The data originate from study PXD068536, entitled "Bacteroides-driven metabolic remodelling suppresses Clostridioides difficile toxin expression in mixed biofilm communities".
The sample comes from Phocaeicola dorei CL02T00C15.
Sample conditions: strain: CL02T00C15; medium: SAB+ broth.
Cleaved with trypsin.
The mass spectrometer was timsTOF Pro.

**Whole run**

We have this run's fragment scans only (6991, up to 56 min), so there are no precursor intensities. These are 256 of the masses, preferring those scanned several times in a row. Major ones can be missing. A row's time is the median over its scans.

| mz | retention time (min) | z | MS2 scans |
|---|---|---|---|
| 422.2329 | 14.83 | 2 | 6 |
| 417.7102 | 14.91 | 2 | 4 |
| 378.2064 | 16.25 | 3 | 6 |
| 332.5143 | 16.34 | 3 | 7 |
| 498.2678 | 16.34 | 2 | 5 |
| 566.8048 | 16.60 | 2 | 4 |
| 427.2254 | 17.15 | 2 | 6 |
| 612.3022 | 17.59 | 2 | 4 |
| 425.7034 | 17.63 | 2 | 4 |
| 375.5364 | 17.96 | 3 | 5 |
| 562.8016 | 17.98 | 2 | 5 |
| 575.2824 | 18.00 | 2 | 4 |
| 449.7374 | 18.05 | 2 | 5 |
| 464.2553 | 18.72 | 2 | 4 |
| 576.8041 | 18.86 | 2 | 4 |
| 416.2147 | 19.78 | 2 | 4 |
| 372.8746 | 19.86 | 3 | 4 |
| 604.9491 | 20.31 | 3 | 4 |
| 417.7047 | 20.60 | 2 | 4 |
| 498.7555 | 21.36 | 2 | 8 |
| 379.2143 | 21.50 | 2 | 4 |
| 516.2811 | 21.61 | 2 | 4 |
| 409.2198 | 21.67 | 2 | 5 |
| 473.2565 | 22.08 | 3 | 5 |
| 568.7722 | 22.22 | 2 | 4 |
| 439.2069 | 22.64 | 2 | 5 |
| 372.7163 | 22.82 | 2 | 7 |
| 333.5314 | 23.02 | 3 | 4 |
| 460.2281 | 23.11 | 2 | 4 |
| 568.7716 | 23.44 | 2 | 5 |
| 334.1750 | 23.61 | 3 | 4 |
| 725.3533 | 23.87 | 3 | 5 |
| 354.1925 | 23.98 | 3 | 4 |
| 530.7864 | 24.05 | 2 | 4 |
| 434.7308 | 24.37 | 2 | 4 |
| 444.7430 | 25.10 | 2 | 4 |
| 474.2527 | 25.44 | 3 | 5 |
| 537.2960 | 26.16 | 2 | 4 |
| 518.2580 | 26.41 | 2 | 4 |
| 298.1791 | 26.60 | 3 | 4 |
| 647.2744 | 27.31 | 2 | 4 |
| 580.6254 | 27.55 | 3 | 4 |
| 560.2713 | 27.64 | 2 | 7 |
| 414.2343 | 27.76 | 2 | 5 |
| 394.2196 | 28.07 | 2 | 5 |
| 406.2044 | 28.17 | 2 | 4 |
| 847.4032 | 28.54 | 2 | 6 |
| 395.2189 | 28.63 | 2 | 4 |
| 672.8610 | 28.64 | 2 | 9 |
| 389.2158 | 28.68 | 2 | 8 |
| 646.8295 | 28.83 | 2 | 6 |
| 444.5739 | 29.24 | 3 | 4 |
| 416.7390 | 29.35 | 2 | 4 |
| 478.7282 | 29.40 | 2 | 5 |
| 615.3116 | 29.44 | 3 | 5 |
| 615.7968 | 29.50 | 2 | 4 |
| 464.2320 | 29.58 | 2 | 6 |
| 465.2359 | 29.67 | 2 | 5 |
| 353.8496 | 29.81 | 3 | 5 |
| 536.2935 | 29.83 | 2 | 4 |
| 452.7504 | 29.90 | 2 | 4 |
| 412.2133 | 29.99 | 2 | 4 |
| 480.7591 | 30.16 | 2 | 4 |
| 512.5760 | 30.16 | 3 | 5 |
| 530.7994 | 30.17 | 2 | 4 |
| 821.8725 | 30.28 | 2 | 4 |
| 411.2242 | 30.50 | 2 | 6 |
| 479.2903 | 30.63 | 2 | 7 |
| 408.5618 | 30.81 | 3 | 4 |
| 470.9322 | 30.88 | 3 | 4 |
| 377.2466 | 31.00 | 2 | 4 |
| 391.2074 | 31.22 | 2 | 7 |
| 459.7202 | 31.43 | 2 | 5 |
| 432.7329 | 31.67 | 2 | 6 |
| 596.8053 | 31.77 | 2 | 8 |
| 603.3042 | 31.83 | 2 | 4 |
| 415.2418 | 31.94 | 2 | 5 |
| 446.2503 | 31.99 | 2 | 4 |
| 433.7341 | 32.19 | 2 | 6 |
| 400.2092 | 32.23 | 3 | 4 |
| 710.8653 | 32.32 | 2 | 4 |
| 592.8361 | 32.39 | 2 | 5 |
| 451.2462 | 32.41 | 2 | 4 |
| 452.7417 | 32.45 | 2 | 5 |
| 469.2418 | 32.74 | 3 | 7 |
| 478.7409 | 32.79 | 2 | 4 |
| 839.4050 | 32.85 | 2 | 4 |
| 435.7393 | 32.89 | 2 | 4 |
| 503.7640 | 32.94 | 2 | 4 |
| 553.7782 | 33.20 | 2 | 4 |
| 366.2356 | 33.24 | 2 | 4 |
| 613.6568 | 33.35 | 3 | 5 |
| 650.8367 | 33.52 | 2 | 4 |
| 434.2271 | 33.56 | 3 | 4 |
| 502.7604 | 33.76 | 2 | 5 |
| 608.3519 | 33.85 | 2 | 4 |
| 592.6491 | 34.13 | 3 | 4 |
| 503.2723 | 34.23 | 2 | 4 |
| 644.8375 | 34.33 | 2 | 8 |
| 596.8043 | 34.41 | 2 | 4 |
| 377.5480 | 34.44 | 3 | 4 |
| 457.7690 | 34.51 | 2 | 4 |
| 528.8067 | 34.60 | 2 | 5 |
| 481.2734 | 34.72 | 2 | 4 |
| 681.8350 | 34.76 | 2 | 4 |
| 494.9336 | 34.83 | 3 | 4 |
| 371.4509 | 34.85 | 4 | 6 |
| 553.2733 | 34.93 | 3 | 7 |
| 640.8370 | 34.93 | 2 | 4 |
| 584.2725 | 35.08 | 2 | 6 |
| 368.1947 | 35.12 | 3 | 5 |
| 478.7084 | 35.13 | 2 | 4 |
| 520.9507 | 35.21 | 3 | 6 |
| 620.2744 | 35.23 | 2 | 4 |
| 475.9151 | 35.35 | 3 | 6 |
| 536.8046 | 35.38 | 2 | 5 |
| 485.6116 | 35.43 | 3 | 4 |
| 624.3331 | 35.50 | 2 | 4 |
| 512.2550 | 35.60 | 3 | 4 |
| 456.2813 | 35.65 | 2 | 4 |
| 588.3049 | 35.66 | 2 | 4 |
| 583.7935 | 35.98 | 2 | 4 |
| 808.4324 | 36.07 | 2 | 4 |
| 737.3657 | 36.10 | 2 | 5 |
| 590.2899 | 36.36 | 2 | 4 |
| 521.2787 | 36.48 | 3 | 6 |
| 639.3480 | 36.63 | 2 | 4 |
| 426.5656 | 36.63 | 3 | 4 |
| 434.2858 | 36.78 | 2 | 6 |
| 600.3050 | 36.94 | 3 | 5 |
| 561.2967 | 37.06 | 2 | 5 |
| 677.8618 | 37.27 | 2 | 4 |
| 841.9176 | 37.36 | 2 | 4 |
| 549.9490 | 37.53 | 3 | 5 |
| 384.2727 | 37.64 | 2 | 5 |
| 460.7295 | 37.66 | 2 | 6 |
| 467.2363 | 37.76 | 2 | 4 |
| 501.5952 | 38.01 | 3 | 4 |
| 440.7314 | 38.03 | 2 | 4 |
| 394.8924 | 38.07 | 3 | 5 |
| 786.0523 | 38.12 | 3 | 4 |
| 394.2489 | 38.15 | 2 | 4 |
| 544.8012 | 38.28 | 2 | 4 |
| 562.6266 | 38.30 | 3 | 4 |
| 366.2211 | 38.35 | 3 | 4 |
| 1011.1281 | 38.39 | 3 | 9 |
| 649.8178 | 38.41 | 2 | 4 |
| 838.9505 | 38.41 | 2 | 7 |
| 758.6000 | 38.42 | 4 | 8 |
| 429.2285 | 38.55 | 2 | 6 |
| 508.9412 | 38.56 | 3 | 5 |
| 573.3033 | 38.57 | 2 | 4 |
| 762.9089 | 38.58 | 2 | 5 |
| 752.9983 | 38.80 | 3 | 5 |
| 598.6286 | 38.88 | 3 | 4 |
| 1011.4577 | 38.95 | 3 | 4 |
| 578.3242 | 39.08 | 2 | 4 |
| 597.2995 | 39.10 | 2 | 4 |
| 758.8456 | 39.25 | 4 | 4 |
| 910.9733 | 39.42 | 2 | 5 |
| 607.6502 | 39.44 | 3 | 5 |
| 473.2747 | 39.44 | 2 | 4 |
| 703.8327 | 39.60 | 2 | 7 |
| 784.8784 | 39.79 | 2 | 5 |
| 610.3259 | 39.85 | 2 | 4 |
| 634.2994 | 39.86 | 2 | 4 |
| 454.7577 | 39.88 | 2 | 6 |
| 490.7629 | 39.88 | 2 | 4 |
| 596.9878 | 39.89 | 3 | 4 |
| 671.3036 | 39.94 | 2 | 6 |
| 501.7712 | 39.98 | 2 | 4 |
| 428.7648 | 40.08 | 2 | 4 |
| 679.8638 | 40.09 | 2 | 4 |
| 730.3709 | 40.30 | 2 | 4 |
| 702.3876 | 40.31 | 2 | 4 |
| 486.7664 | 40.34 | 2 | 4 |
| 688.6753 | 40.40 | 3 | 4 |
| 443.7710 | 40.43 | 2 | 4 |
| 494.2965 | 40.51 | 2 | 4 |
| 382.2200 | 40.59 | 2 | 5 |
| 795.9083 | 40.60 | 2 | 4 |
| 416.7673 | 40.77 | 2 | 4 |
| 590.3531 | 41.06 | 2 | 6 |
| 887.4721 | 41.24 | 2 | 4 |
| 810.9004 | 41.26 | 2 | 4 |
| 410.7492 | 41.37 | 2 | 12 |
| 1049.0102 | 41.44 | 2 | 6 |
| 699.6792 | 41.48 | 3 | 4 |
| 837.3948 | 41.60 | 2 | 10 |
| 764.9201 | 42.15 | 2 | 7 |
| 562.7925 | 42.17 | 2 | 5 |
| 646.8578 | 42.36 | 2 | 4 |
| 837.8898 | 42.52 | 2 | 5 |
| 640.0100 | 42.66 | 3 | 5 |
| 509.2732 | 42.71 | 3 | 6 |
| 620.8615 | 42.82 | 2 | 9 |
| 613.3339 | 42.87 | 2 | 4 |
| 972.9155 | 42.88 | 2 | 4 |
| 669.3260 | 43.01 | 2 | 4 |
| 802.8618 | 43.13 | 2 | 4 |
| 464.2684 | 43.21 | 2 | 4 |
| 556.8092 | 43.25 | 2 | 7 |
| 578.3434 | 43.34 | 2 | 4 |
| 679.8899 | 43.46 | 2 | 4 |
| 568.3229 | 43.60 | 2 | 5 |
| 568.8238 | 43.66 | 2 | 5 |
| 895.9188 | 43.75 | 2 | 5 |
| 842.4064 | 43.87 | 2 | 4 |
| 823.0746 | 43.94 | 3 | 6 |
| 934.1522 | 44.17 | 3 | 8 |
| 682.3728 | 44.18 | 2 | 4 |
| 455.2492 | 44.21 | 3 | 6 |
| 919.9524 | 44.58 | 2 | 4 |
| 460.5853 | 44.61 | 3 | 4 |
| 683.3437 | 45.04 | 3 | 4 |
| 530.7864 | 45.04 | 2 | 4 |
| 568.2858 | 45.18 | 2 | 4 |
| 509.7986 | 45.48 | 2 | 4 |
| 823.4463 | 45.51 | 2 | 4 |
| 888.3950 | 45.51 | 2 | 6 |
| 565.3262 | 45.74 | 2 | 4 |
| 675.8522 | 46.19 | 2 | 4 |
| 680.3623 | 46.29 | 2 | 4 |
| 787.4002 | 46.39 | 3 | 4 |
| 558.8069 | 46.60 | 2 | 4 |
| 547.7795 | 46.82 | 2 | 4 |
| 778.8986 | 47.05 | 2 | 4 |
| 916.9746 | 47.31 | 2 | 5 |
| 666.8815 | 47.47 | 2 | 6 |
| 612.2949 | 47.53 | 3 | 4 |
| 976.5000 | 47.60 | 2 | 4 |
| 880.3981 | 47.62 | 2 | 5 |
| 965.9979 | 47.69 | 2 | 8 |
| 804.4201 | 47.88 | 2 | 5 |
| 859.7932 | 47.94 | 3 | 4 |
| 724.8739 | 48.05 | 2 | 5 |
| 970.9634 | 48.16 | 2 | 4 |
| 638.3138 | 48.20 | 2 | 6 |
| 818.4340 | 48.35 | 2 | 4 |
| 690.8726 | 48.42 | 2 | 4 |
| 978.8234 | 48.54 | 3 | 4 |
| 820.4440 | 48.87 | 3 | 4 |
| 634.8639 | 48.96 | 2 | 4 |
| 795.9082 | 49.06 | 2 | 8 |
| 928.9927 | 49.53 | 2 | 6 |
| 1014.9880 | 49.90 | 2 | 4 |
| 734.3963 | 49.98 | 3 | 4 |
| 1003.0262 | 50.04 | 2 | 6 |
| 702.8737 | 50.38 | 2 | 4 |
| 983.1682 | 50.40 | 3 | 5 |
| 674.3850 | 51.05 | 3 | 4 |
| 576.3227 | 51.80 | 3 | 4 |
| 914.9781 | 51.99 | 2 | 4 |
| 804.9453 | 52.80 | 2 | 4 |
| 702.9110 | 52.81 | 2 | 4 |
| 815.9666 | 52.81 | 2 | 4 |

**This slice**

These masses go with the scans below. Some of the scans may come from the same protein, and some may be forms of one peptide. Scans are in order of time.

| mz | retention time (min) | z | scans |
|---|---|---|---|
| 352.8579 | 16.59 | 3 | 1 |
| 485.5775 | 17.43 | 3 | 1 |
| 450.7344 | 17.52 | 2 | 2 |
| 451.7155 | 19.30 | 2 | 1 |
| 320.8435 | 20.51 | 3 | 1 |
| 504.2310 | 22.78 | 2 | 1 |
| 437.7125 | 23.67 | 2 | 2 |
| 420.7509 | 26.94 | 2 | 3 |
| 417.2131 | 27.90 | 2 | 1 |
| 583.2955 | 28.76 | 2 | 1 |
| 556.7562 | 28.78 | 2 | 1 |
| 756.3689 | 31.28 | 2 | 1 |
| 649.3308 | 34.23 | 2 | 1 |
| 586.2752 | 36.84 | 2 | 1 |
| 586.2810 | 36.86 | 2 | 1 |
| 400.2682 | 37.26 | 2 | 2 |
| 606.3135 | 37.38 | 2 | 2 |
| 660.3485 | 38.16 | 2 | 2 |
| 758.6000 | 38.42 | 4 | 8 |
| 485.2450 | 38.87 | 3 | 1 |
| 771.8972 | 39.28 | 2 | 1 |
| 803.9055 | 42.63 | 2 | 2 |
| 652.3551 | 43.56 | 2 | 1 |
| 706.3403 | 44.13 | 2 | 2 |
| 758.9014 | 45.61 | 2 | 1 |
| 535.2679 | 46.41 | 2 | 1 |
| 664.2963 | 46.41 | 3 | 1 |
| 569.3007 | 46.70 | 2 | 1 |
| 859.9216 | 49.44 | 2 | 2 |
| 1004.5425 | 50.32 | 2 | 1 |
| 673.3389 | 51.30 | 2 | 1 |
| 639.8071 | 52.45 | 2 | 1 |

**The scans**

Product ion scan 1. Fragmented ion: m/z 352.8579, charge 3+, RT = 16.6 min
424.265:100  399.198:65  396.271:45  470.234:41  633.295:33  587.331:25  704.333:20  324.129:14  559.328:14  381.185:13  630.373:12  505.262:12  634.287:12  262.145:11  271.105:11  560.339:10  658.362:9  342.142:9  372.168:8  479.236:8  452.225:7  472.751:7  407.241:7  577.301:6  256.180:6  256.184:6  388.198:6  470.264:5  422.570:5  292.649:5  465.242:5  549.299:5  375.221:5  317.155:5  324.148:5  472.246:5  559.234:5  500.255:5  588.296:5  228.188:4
Assignments: y2 at 262.145, y3 at 399.198, y4 at 470.234, y5 at 633.295, y5^2 at 317.155, y6 at 704.333, b2 at 256.180, b4 at 424.265, b5 at 587.331, b6 at 658.362, y3-H2O at 381.185, y4-H2O at 452.225, b4-NH3 at 407.241, a4 at 396.271, a6 at 630.373, internal AHD at 324.129, internal YAH at 372.168
Ranked matches: {"RVPAYAHDK": "confident"}
From: Uncharacterized protein (GKD17_14090, A0A858XPE7)

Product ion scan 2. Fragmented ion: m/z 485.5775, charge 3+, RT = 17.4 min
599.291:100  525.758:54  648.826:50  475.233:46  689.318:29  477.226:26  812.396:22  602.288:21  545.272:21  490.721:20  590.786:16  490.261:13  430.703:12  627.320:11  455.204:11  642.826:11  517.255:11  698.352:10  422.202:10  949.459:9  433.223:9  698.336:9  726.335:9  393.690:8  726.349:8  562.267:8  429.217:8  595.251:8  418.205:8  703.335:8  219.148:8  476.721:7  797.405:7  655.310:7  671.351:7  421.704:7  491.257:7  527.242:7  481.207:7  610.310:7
Assignments: y5 at 490.261, y6 at 627.320, y7 at 698.352, y8 at 812.396, y9 at 949.459, y9^2 at 475.233, y10^2 at 525.758, y11^2 at 599.291, y12^2 at 648.826
Ranked matches: {"GTVFTHNAHSNAAK": "confident"}
From: Glutamate decarboxylase (CE91St7_43000, A0AA37KL58)

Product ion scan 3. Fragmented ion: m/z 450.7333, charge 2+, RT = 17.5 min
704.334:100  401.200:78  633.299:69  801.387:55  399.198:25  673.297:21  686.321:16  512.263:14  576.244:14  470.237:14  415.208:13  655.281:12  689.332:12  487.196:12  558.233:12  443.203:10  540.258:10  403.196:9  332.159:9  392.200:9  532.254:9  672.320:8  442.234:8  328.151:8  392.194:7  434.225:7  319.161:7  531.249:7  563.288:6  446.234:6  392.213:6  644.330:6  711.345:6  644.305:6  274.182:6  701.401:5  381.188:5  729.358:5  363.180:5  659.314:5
Relative to scan 1, this peptide measures about 156.10 Da lighter. Shared peaks include that scan's y3, y4, y5 and y6.
Assignments: y3 at 399.198, y4 at 470.237, y5 at 633.299, y6 at 704.334, y7 at 801.387, y7^2 at 401.200, y3-H2O at 381.188, y6-H2O at 686.321, y7-H2O^2 at 392.194, internal PAY at 332.159, internal PAYA at 403.196, internal AYAH at 443.203, internal YAHD at 487.196, internal PAYAH at 540.258, internal PAYAHD at 655.281
Ranked matches: {"VPAYAHDK": "confident"}
From: Uncharacterized protein (GKD17_14090, A0A858XPE7)

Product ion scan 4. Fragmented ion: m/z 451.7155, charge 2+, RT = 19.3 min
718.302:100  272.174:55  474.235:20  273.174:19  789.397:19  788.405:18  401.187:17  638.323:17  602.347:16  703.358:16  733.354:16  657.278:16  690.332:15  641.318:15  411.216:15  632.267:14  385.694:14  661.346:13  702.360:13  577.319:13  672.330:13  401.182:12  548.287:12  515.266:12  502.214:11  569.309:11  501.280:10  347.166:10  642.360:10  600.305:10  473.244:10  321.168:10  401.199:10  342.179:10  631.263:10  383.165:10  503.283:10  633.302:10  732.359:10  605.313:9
Assignments: y2 at 272.174, y6 at 718.302, b4 at 401.199, b6 at 631.263
Ranked matches: {"ALSEDDPR": "probable"}
From: 2,3-bisphosphoglycerate-dependent phosphoglycerate mutase (gpmA, A0AA37NHI8)

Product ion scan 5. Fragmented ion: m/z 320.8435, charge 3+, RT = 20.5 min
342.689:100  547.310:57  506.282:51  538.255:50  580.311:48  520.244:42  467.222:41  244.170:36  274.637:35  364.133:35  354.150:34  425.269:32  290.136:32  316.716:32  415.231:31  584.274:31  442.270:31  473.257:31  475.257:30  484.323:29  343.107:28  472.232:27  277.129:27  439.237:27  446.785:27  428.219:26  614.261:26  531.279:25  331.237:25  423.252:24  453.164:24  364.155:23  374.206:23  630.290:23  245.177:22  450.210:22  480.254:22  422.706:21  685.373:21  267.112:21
Assignments: y3 at 331.237, y5 at 547.310, y6^2 at 342.689, b5 at 630.290, y4-H2O at 442.270
Ranked matches: {"YIHSEIAK": "probable"}
From: Glutamate decarboxylase (CE91St7_43000, A0AA37KL58)

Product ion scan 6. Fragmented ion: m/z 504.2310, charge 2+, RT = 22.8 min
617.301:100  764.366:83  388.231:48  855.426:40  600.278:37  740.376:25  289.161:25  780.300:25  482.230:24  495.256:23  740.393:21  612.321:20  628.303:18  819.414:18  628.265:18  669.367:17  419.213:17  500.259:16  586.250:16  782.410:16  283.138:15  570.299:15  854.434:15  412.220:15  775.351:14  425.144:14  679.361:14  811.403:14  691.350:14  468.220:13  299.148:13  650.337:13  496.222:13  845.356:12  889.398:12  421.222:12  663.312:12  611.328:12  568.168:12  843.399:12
Assignments: y2 at 289.161, y3 at 388.231, y5 at 617.301, y6 at 764.366, y5-NH3 at 600.278
Ranked matches: {"ENFNDVNR": "probable"}
From: Porin (DWW04_04325, A0A412ZID8)

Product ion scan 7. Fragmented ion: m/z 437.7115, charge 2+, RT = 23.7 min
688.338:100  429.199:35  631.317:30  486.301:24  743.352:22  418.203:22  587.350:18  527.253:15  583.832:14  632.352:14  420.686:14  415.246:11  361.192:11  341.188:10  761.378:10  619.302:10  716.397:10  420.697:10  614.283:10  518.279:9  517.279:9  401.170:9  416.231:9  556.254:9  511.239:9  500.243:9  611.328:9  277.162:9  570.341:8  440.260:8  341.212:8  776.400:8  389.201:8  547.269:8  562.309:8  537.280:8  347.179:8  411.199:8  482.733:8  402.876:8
Assignments: y3 at 418.203, y4 at 517.279, y5 at 631.317, y6 at 688.338, y4-NH3 at 500.243, y5-NH3 at 614.283, precursor-NH3^2 at 429.199
Ranked matches: {"WGNVNER": "confident"}
From: starch synthase (GKD17_08860, A0A858XLW6)

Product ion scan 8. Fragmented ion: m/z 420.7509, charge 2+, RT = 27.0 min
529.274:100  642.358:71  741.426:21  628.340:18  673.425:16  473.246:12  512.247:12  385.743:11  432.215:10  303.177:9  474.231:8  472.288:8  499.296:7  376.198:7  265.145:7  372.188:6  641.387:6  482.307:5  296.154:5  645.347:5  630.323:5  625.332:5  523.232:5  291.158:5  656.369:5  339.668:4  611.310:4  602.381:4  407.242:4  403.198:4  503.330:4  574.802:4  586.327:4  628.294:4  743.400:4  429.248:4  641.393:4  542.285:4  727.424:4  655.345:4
Assignments: y2 at 303.177, y3 at 432.215, y4 at 529.274, y4^2 at 265.145, y5 at 642.358, y6 at 741.426, y4-NH3 at 512.247, y5-NH3 at 625.332
Ranked matches: {"VVLPEQR": "confident"}
From: 3-methyl-2-oxobutanoate dehydrogenase subunit VorB (vorB, A0A4R4GIW2)

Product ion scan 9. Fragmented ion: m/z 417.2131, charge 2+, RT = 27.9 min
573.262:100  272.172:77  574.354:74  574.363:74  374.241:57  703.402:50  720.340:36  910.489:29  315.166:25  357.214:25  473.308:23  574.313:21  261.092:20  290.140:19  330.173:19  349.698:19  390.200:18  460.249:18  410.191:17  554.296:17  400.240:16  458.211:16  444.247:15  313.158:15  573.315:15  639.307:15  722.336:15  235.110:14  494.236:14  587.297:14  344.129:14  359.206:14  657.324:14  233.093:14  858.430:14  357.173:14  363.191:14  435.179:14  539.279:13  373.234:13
Assignments: y2 at 272.172, y5 at 573.262, y6 at 720.340
Ranked matches: {"LFADDPR": "probable"}
From: Phosphopantetheine adenylyltransferase (coaD, A0A1Y4PF66)

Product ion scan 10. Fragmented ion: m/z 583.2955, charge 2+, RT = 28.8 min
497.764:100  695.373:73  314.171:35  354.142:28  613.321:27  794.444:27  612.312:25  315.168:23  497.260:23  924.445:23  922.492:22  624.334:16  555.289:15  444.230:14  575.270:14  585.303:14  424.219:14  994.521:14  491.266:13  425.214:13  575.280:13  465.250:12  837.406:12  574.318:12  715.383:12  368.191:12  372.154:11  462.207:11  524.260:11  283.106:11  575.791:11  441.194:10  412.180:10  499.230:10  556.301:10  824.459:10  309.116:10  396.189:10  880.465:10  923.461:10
Assignments: y3 at 424.219, y5 at 624.334, y6 at 695.373, y7 at 794.444, y9 at 922.492, b4 at 372.154, b3-H2O at 283.106, b4-H2O at 354.142, internal SIN at 315.168
Ranked matches: {"ENGAVASINYK": "confident"}
From: Uncharacterized protein (GKD17_14090, A0A858XPE7)

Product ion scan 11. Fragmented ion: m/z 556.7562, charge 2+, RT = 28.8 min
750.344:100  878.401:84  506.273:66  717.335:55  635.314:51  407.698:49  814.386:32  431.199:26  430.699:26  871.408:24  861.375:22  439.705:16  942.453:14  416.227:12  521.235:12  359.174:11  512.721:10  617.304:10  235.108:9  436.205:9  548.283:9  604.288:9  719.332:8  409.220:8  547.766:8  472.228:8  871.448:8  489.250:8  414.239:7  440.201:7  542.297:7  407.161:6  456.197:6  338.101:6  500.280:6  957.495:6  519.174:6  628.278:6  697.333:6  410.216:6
Assignments: y3 at 409.220, y4 at 506.273, y5 at 635.314, y6 at 750.344, y7 at 878.401, y7^2 at 439.705, y8^2 at 521.235, b2 at 235.108, y4-NH3 at 489.250, y5-H2O at 617.304, y7-NH3 at 861.375, y7-H2O^2 at 430.699, y8-NH3^2 at 512.721, y7-H2O^2 iso1 at 431.199
Ranked matches: {"AYQDEPSFR": "confident"}
From: starch synthase (GKD17_08860, A0A858XLW6)

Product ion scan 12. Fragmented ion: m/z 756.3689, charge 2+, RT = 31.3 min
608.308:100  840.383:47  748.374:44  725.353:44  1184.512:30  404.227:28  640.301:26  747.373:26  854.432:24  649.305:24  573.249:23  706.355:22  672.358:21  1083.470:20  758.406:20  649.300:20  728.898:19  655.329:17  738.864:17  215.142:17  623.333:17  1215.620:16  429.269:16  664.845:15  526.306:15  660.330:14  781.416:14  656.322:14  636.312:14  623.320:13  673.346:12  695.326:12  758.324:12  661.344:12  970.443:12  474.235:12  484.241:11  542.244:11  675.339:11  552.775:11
Assignments: y3 at 404.227, y6 at 725.353, y7 at 840.383, y9 at 1083.470, y9^2 at 542.244, y10 at 1184.512, y11^2 at 649.305, b2 at 215.142, b4 at 429.269, b6 at 672.358, y11-H2O^2 at 640.301, b6-NH3 at 655.329, precursor-H2O^2 at 747.373
Ranked matches: {"TLLTNEDGTYTQR": "confident"}
From: Dioxygenase (CE91St7_14790, A0A076IL81)

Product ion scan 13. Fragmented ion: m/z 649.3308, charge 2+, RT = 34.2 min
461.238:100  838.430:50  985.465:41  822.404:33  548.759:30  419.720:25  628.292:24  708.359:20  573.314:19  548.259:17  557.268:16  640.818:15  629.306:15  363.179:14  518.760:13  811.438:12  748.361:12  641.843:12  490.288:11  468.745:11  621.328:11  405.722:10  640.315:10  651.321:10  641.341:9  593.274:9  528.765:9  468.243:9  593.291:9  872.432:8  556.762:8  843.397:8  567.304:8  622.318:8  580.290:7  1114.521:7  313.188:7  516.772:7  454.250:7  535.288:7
Assignments: y4 at 490.288, y5 at 621.328, y6 at 708.359, y7 at 822.404, y8 at 985.465, y9^2 at 557.268, b3 at 313.188, y9-H2O^2 at 548.259, precursor-NH3^2 at 640.818
Ranked matches: {"AIQYNSMEITK": "confident"}
From: Glutamate decarboxylase (CE91St7_43000, A0AA37KL58)

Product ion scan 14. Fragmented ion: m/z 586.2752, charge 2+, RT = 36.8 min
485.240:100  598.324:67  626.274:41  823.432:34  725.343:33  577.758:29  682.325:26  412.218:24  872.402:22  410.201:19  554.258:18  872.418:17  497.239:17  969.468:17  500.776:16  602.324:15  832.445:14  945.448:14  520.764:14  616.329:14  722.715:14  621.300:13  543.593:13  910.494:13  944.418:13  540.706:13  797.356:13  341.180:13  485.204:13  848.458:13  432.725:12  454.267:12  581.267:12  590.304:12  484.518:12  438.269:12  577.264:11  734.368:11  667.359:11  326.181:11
Assignments: y5 at 626.274, y6 at 725.343, y7 at 872.418, y8 at 969.468, y8^2 at 485.240, y9^2 at 520.764, precursor-H2O^2 at 577.264, precursor-NH3^2 at 577.758, internal PFVNY at 621.300
Ranked matches: {"MAPFVNYSDK": "confident"}
From: Glutamate decarboxylase (CE91St7_43000, A0AA37KL58)

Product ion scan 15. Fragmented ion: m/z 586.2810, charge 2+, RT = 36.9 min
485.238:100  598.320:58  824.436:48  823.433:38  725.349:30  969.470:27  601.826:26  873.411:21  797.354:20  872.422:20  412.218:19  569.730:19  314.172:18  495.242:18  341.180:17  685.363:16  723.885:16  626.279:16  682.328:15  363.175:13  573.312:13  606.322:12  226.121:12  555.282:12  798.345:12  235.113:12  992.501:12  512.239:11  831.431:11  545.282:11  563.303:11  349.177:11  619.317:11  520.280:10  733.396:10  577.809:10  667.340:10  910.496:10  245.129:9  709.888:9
Same precursor as scan 14 and at about the same time. The peaks in common include scan 14's y5, y6, y7, y8 and y8^2.
Assignments: y3 at 349.177, y4 at 512.239, y5 at 626.279, y6 at 725.349, y6^2 at 363.175, y7 at 872.422, y8 at 969.470, y8^2 at 485.238
Ranked matches: {"MAPFVNYSDK": "confident"}
From: Glutamate decarboxylase (CE91St7_43000, A0AA37KL58)

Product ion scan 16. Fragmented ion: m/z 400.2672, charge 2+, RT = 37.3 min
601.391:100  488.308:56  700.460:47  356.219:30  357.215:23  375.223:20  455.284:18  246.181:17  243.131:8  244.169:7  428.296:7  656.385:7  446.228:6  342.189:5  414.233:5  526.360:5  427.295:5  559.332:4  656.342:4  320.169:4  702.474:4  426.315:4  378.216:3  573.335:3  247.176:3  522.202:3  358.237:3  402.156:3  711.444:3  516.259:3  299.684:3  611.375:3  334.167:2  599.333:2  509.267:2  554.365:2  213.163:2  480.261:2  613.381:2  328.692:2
Assignments: y2 at 246.181, y3 at 375.223, y4 at 488.308, y5 at 601.391, y6 at 700.460, y3-H2O at 357.215, internal ILE at 356.219, internal VILE at 455.284
Ranked matches: {"VVILEVK": "confident"}
From: OmpA family protein (DWW04_01775, A0A0K2HQ83)

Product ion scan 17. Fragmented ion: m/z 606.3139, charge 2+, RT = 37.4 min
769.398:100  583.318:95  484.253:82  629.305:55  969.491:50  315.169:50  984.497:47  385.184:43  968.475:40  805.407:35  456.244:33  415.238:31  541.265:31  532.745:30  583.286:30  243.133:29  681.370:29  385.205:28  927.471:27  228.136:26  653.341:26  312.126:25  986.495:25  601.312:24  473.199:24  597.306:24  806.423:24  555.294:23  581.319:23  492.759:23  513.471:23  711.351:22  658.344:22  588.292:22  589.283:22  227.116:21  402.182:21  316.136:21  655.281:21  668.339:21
Assignments: no assignments
Ranked matches: unassigned

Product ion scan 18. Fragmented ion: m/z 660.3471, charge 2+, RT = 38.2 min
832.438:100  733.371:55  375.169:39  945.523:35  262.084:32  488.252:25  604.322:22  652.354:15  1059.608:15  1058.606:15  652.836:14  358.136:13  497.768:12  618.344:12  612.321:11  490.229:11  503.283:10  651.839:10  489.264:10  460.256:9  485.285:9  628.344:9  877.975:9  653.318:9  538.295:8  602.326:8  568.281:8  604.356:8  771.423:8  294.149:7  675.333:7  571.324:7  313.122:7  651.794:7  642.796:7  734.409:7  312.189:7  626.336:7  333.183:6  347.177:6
Assignments: y5 at 503.283, y6 at 604.322, y7 at 733.371, y8 at 832.438, y9 at 945.523, y10 at 1058.606, b2 at 262.084, b3 at 375.169, b4 at 488.252, a3 at 347.177, a4 at 460.256, precursor-CH4SO^2 at 628.344, precursor-NH3^2 at 651.839, y10 iso1 at 1059.608
Ranked matches: {"NM(+15.99)LIVETVDAAK": "confident"}
From: Uncharacterized protein (GKD17_14090, A0A858XPE7)

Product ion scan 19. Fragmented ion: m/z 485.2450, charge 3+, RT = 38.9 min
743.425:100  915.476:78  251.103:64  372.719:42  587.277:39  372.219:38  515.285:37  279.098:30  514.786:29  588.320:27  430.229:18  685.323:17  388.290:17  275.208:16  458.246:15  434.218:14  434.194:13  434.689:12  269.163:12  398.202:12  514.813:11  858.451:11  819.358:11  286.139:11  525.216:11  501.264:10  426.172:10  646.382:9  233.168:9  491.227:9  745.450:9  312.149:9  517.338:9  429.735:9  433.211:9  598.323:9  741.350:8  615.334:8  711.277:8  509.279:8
Assignments: y2 at 275.208, y3 at 388.290, y4 at 517.338, y5 at 646.382, y6 at 743.425, y6^2 at 372.219, y7 at 858.451, y7^2 at 429.735, y8 at 915.476, y8^2 at 458.246, y9^2 at 514.786, y10^2 at 588.320, b2 at 279.098, b3 at 426.172, a2 at 251.103, internal LGD at 286.139, internal FLGD at 433.211, y9^2 iso1 at 515.285
Ranked matches: {"DYFLGDPEEIKK": "confident"}
From: 2,3-bisphosphoglycerate-dependent phosphoglycerate mutase (gpmA, A0AA37NHI8)

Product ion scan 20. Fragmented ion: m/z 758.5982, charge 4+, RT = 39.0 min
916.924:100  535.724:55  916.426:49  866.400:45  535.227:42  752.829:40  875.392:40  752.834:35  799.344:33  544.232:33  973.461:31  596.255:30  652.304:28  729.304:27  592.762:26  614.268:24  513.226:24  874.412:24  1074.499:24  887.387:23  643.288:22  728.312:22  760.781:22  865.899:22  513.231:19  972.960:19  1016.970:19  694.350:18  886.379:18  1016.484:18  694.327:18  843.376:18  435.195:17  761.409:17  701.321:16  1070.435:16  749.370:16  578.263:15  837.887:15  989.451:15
Assignments: no assignments
Ranked matches: unknown

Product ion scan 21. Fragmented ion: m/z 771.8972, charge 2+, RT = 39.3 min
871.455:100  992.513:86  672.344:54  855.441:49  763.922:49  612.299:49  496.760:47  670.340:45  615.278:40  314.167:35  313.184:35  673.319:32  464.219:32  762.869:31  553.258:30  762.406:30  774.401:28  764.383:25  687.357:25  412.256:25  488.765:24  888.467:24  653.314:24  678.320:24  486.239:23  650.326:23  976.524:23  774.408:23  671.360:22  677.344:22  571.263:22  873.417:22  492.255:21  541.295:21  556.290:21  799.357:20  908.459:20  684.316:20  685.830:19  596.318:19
Assignments: y7 at 687.357, y8 at 774.401, y9 at 871.455, b4 at 313.184, b5 at 412.256, b6 at 541.295, b7 at 672.344, y6-NH3 at 571.263, y7-NH3 at 670.340
Ranked matches: {"VGVGVEMPSVDGTPAK": "probable"}
From: Porin (DWW04_04325, A0A412ZID8)

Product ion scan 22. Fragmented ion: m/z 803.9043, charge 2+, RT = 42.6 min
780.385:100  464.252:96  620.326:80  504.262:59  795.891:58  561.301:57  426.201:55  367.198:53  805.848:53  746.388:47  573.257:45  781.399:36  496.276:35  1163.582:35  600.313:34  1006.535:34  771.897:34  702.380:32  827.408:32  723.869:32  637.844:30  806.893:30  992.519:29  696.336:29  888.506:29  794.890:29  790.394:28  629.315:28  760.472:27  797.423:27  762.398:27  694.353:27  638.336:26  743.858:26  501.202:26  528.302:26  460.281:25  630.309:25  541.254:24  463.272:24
Assignments: no assignments
Ranked matches: none found

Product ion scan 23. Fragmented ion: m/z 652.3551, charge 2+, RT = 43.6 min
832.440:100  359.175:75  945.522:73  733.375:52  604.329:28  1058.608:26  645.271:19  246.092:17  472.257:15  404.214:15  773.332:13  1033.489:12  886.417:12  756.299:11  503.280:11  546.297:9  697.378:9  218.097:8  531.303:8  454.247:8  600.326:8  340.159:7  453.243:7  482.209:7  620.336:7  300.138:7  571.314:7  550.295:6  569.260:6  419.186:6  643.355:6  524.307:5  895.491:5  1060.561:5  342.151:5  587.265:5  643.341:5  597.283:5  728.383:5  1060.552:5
Compared with scan 18, this peptide measures about 15.98 Da lighter. Recurring here: that scan's y5, y6, y7, y8, y9 and y10. Moved by the same mass: that scan's b4 to 472.257.
Assignments: y4 at 404.214, y5 at 503.280, y6 at 604.329, y7 at 733.375, y8 at 832.440, y9 at 945.522, y10 at 1058.608, b2 at 246.092, b3 at 359.175, b4 at 472.257, b3-NH3 at 342.151, b4-H2O at 454.247, a2 at 218.097, precursor-H2O^2 at 643.341
Ranked matches: {"NMLIVETVDAAK": "confident"}
From: Uncharacterized protein (GKD17_14090, A0A858XPE7)

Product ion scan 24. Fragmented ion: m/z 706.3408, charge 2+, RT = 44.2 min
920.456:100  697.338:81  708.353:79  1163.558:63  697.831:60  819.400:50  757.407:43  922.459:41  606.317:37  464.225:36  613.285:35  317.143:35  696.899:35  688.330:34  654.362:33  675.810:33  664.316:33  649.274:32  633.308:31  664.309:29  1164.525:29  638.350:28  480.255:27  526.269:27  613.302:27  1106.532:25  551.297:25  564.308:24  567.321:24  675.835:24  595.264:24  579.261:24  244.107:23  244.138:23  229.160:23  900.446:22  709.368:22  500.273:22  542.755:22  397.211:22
Assignments: y7 at 819.400, y8 at 920.456, y9 at 1106.532, y10 at 1163.558, precursor-H2O^2 at 697.338, precursor-NH3^2 at 697.831
Ranked matches: {"FTGWTDVDLTEK": "probable"}
From: 2,3-bisphosphoglycerate-dependent phosphoglycerate mutase (gpmA, A0AA37NHI8)

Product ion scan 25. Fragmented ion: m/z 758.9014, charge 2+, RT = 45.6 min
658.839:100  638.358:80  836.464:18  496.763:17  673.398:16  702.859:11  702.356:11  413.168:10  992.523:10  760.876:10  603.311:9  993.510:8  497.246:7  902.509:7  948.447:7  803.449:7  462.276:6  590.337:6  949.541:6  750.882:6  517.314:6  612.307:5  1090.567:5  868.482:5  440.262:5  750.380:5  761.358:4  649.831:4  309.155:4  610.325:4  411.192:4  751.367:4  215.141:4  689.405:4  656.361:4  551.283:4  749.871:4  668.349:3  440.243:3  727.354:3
Assignments: y4 at 462.276, y5 at 590.337, y6 at 689.405, y7 at 803.449, y8 at 902.509, y10 at 1090.567, y12^2 at 658.839, y13^2 at 702.356, y12-H2O^2 at 649.831, precursor-NH3^2 at 750.380, y13^2 iso1 at 702.859, precursor-NH3^2 iso1 at 750.882
Ranked matches: {"ISPEGMVNVQLMAK": "confident"}
From: OmpA family protein (DWW04_01775, A0A0K2HQ83)

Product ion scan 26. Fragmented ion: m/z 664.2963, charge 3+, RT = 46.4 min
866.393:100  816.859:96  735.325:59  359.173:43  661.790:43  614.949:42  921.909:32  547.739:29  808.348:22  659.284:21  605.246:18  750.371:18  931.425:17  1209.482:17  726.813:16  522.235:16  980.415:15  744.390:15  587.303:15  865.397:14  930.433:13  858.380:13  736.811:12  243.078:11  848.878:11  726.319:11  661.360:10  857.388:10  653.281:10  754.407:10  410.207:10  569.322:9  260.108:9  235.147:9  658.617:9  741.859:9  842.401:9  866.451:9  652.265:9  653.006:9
Assignments: y4 at 587.303, y5 at 750.371, y6 at 865.397, y7 at 980.415, y8^2 at 547.739, y9 at 1209.482, y9^2 at 605.246, y10^2 at 661.790, y11^2 at 735.325, y12^2 at 816.859, y13^2 at 866.393, y14^2 at 930.433, b2 at 260.108, b3 at 359.173, b4 at 522.235, y10-NH3^2 at 653.281, y11-H2O^2 at 726.319, y11-NH3^2 at 726.813, y12-NH3^2 at 808.348, y13-H2O^2 at 857.388, y14-NH3^2 at 921.909, b2-NH3 at 243.078, precursor-NH3^3 at 658.617, internal VYF at 410.207
Ranked matches: {"MQVYFIDNDDYFQHR": "confident"}
From: starch synthase (GKD17_08860, A0A858XLW6)

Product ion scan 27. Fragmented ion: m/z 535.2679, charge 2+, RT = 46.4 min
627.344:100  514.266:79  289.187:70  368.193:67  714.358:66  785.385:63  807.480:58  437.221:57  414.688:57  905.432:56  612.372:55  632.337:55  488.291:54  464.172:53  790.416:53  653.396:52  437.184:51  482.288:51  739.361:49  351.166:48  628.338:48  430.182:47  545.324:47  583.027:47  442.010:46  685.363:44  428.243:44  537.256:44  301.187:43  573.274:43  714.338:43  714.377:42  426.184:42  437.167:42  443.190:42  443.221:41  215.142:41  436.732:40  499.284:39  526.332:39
Assignments: y3 at 443.190, b4 at 428.243, b5 at 499.284, b6 at 627.344, b7 at 790.416
Ranked matches: {"INLSAQYNF": "probable"}
From: Porin (DWW04_04325, A0A412ZID8)

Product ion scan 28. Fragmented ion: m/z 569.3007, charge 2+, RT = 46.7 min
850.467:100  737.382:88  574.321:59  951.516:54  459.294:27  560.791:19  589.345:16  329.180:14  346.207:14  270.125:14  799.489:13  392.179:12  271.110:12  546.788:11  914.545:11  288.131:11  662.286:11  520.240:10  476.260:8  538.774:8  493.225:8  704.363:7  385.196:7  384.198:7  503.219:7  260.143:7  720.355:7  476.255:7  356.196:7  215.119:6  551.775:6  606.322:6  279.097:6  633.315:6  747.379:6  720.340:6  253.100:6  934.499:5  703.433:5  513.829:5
Assignments: y3 at 346.207, y4 at 459.294, y5 at 574.321, y6 at 737.382, y7 at 850.467, y8 at 951.516, y8^2 at 476.260, b2 at 288.131, y3-NH3 at 329.180, y6-NH3 at 720.355, y8-NH3 at 934.499, b2-H2O at 270.125, a2 at 260.143, precursor-NH3^2 at 560.791, internal YD at 279.097, internal LYD at 392.179, internal YDLQ at 520.240
Ranked matches: {"WTLYDLQAK": "confident"}
From: Glutamate decarboxylase (CE91St7_43000, A0AA37KL58)

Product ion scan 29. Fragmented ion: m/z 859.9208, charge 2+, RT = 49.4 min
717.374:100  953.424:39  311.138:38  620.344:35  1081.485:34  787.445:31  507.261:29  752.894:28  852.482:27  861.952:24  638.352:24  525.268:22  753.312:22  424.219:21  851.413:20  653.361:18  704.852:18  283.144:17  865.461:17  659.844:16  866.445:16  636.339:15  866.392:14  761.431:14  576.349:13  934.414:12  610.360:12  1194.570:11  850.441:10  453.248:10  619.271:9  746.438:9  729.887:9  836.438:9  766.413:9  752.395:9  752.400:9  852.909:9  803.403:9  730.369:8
Assignments: y7 at 753.312, y8 at 866.392, y9 at 953.424, y10 at 1081.485, y11 at 1194.570, y13^2 at 704.852, b2 at 311.138, b3 at 424.219, b4 at 525.268, b5 at 638.352, b6 at 766.413, b4-H2O at 507.261, b5-H2O at 620.344, a2 at 283.144, a5 at 610.360, precursor-NH3^2 at 851.413
Ranked matches: {"FYITIQSLDSDGMTK": "confident"}
From: Dihydroorotase catalytic domain-containing protein (F2Y44_21580, A0A6L3ILJ6)

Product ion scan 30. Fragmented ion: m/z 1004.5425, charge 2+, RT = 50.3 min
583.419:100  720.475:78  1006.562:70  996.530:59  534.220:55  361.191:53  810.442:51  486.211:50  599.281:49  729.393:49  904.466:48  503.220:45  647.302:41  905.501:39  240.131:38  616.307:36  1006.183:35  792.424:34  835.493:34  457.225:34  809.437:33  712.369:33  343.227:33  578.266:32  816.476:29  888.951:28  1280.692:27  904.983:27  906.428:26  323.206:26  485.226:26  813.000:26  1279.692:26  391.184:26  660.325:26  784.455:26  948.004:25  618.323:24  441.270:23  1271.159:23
Assignments: y5 at 583.419, y6 at 720.475, y7 at 835.493, y11 at 1279.692, y14^2 at 810.442, y17^2 at 948.004, b5 at 503.220, b6 at 616.307, b7 at 729.393, b3-H2O at 240.131, b5-H2O at 485.226, b5-NH3 at 486.211, b6-NH3 at 599.281, b7-NH3 at 712.369, internal IIDD at 457.225, y11 iso1 at 1280.692
Ranked matches: {"LSGMNLIIDDTDHPLIIK": "probable"}
From: starch synthase (GKD17_08860, A0A858XLW6)

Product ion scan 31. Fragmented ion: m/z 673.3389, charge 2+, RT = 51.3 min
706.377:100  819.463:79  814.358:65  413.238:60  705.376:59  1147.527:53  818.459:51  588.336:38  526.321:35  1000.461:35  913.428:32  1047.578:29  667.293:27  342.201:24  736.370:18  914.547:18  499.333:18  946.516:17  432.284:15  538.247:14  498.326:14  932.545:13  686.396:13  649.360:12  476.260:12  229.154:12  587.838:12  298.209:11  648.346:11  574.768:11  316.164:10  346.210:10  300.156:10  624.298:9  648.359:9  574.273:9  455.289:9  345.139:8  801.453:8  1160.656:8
Assignments: y4 at 538.247, y5 at 667.293, y6 at 814.358, y7 at 913.428, y8 at 1000.461, y9 at 1147.527, y9^2 at 574.273, b3 at 346.210
Ranked matches: {"VVFSVFEDEFK": "confident"}
From: starch synthase (GKD17_08860, A0A858XLW6)
Likely also present: ALLDIIGTDALTK (2+), giving b4 at 413.238, y4 at 432.284, b5 at 526.321, y6 at 648.359, y7 at 705.376, y8 at 818.459

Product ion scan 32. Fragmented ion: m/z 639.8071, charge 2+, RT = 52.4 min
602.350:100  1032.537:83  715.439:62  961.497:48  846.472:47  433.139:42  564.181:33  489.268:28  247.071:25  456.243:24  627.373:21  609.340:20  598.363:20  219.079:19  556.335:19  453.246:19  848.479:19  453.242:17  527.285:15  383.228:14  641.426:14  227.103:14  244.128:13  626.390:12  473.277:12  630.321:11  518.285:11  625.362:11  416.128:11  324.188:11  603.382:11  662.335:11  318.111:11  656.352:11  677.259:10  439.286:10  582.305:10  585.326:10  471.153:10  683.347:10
Assignments: y4 at 489.268, y5 at 602.350, y6 at 715.439, y7 at 846.472, y8 at 961.497, y9 at 1032.537, b2 at 247.071, b3 at 318.111, b4 at 433.139, b5 at 564.181, b6 at 677.259, y5-NH3 at 585.326, a2 at 219.079, internal LLND at 456.243
Ranked matches: {"DMADMLLNDIK": "confident"}
From: Glutamate decarboxylase (CE91St7_43000, A0AA37KL58)

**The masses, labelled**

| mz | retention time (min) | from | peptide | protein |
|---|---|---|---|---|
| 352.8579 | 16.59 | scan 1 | RVPAYAHDK | Uncharacterized protein (A0A858XPE7) |
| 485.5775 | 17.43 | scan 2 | GTVFTHNAHSNAAK | Glutamate decarboxylase (A0AA37KL58) |
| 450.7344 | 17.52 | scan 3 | VPAYAHDK | Uncharacterized protein (A0A858XPE7) |
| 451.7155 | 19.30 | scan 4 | ALSEDDPR | gpmA |
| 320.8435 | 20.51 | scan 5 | YIHSEIAK | Glutamate decarboxylase (A0AA37KL58) |
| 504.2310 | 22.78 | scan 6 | ENFNDVNR | Porin (A0A412ZID8) |
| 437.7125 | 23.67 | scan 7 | WGNVNER | starch synthase (A0A858XLW6) |
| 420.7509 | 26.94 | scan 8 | VVLPEQR | vorB |
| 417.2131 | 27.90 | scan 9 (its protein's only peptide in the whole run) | LFADDPR | coaD (rests on one peptide) |
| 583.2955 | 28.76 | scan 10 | ENGAVASINYK | Uncharacterized protein (A0A858XPE7) |
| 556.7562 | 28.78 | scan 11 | AYQDEPSFR | starch synthase (A0A858XLW6) |
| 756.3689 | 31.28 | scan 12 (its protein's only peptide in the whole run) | TLLTNEDGTYTQR | Dioxygenase (A0A076IL81) (rests on one peptide) |
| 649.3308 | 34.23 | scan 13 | AIQYNSMEITK | Glutamate decarboxylase (A0AA37KL58) |
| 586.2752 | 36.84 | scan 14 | MAPFVNYSDK | Glutamate decarboxylase (A0AA37KL58) |
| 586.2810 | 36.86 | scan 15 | MAPFVNYSDK | Glutamate decarboxylase (A0AA37KL58) |
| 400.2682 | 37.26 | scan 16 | VVILEVK | OmpA family protein (A0A0K2HQ83) |
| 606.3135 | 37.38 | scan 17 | unlabelled | - |
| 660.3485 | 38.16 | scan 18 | NM(+15.99)LIVETVDAAK | Uncharacterized protein (A0A858XPE7) |
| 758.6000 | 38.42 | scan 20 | unlabelled | - |
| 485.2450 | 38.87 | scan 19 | DYFLGDPEEIKK | gpmA |
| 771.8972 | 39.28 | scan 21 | VGVGVEMPSVDGTPAK | Porin (A0A412ZID8) |
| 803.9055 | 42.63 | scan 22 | unlabelled | - |
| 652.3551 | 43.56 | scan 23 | NMLIVETVDAAK | Uncharacterized protein (A0A858XPE7) |
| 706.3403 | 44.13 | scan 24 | FTGWTDVDLTEK | gpmA |
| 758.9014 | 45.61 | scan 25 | ISPEGMVNVQLMAK | OmpA family protein (A0A0K2HQ83) |
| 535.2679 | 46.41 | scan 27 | INLSAQYNF | Porin (A0A412ZID8) |
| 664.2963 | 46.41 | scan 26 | MQVYFIDNDDYFQHR | starch synthase (A0A858XLW6) |
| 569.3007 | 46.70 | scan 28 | WTLYDLQAK | Glutamate decarboxylase (A0AA37KL58) |
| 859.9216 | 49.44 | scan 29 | FYITIQSLDSDGMTK | Dihydroorotase catalytic domain-containing protein (A0A6L3ILJ6) |
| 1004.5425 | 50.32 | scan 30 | LSGMNLIIDDTDHPLIIK | starch synthase (A0A858XLW6) |
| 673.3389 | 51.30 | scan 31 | VVFSVFEDEFK | starch synthase (A0A858XLW6) |
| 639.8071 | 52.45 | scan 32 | DMADMLLNDIK | Glutamate decarboxylase (A0AA37KL58) |

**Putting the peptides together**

- Scans 1, 3, 10, 18 and 23: 4 peptides of Uncharacterized protein (GKD17_14090, A0A858XPE7). These scans cover residues 23-34, 36-44 and 73-83 of its 146 residues.
- Scans 2, 5, 13, 14, 15, 28 and 32: 6 peptides of Glutamate decarboxylase (CE91St7_43000, A0AA37KL58). These scans cover residues 341-369, 389-397, 431-441 and 468-481 of its 482 residues.
- Scans 4, 19 and 24: 3 peptides of 2,3-bisphosphoglycerate-dependent phosphoglycerate mutase (gpmA, A0AA37NHI8). These scans cover residues 31-42, 134-141 and 236-247 of its 264 residues.
- Scans 6, 21 and 27: 3 peptides of Porin (DWW04_04325, A0A412ZID8). These scans cover residues 219-234, 409-416 and 421-429 of its 429 residues.
- Scans 7, 11, 26, 30 and 31: 5 peptides of starch synthase (GKD17_08860, A0A858XLW6). These scans cover residues 47-53, 63-80, 89-103, 159-167 and 171-181 of its 274 residues.
- Scans 16 and 25: 2 peptides of OmpA family protein (DWW04_01775, A0A0K2HQ83). These scans cover residues 267-280 and 351-357 of its 357 residues.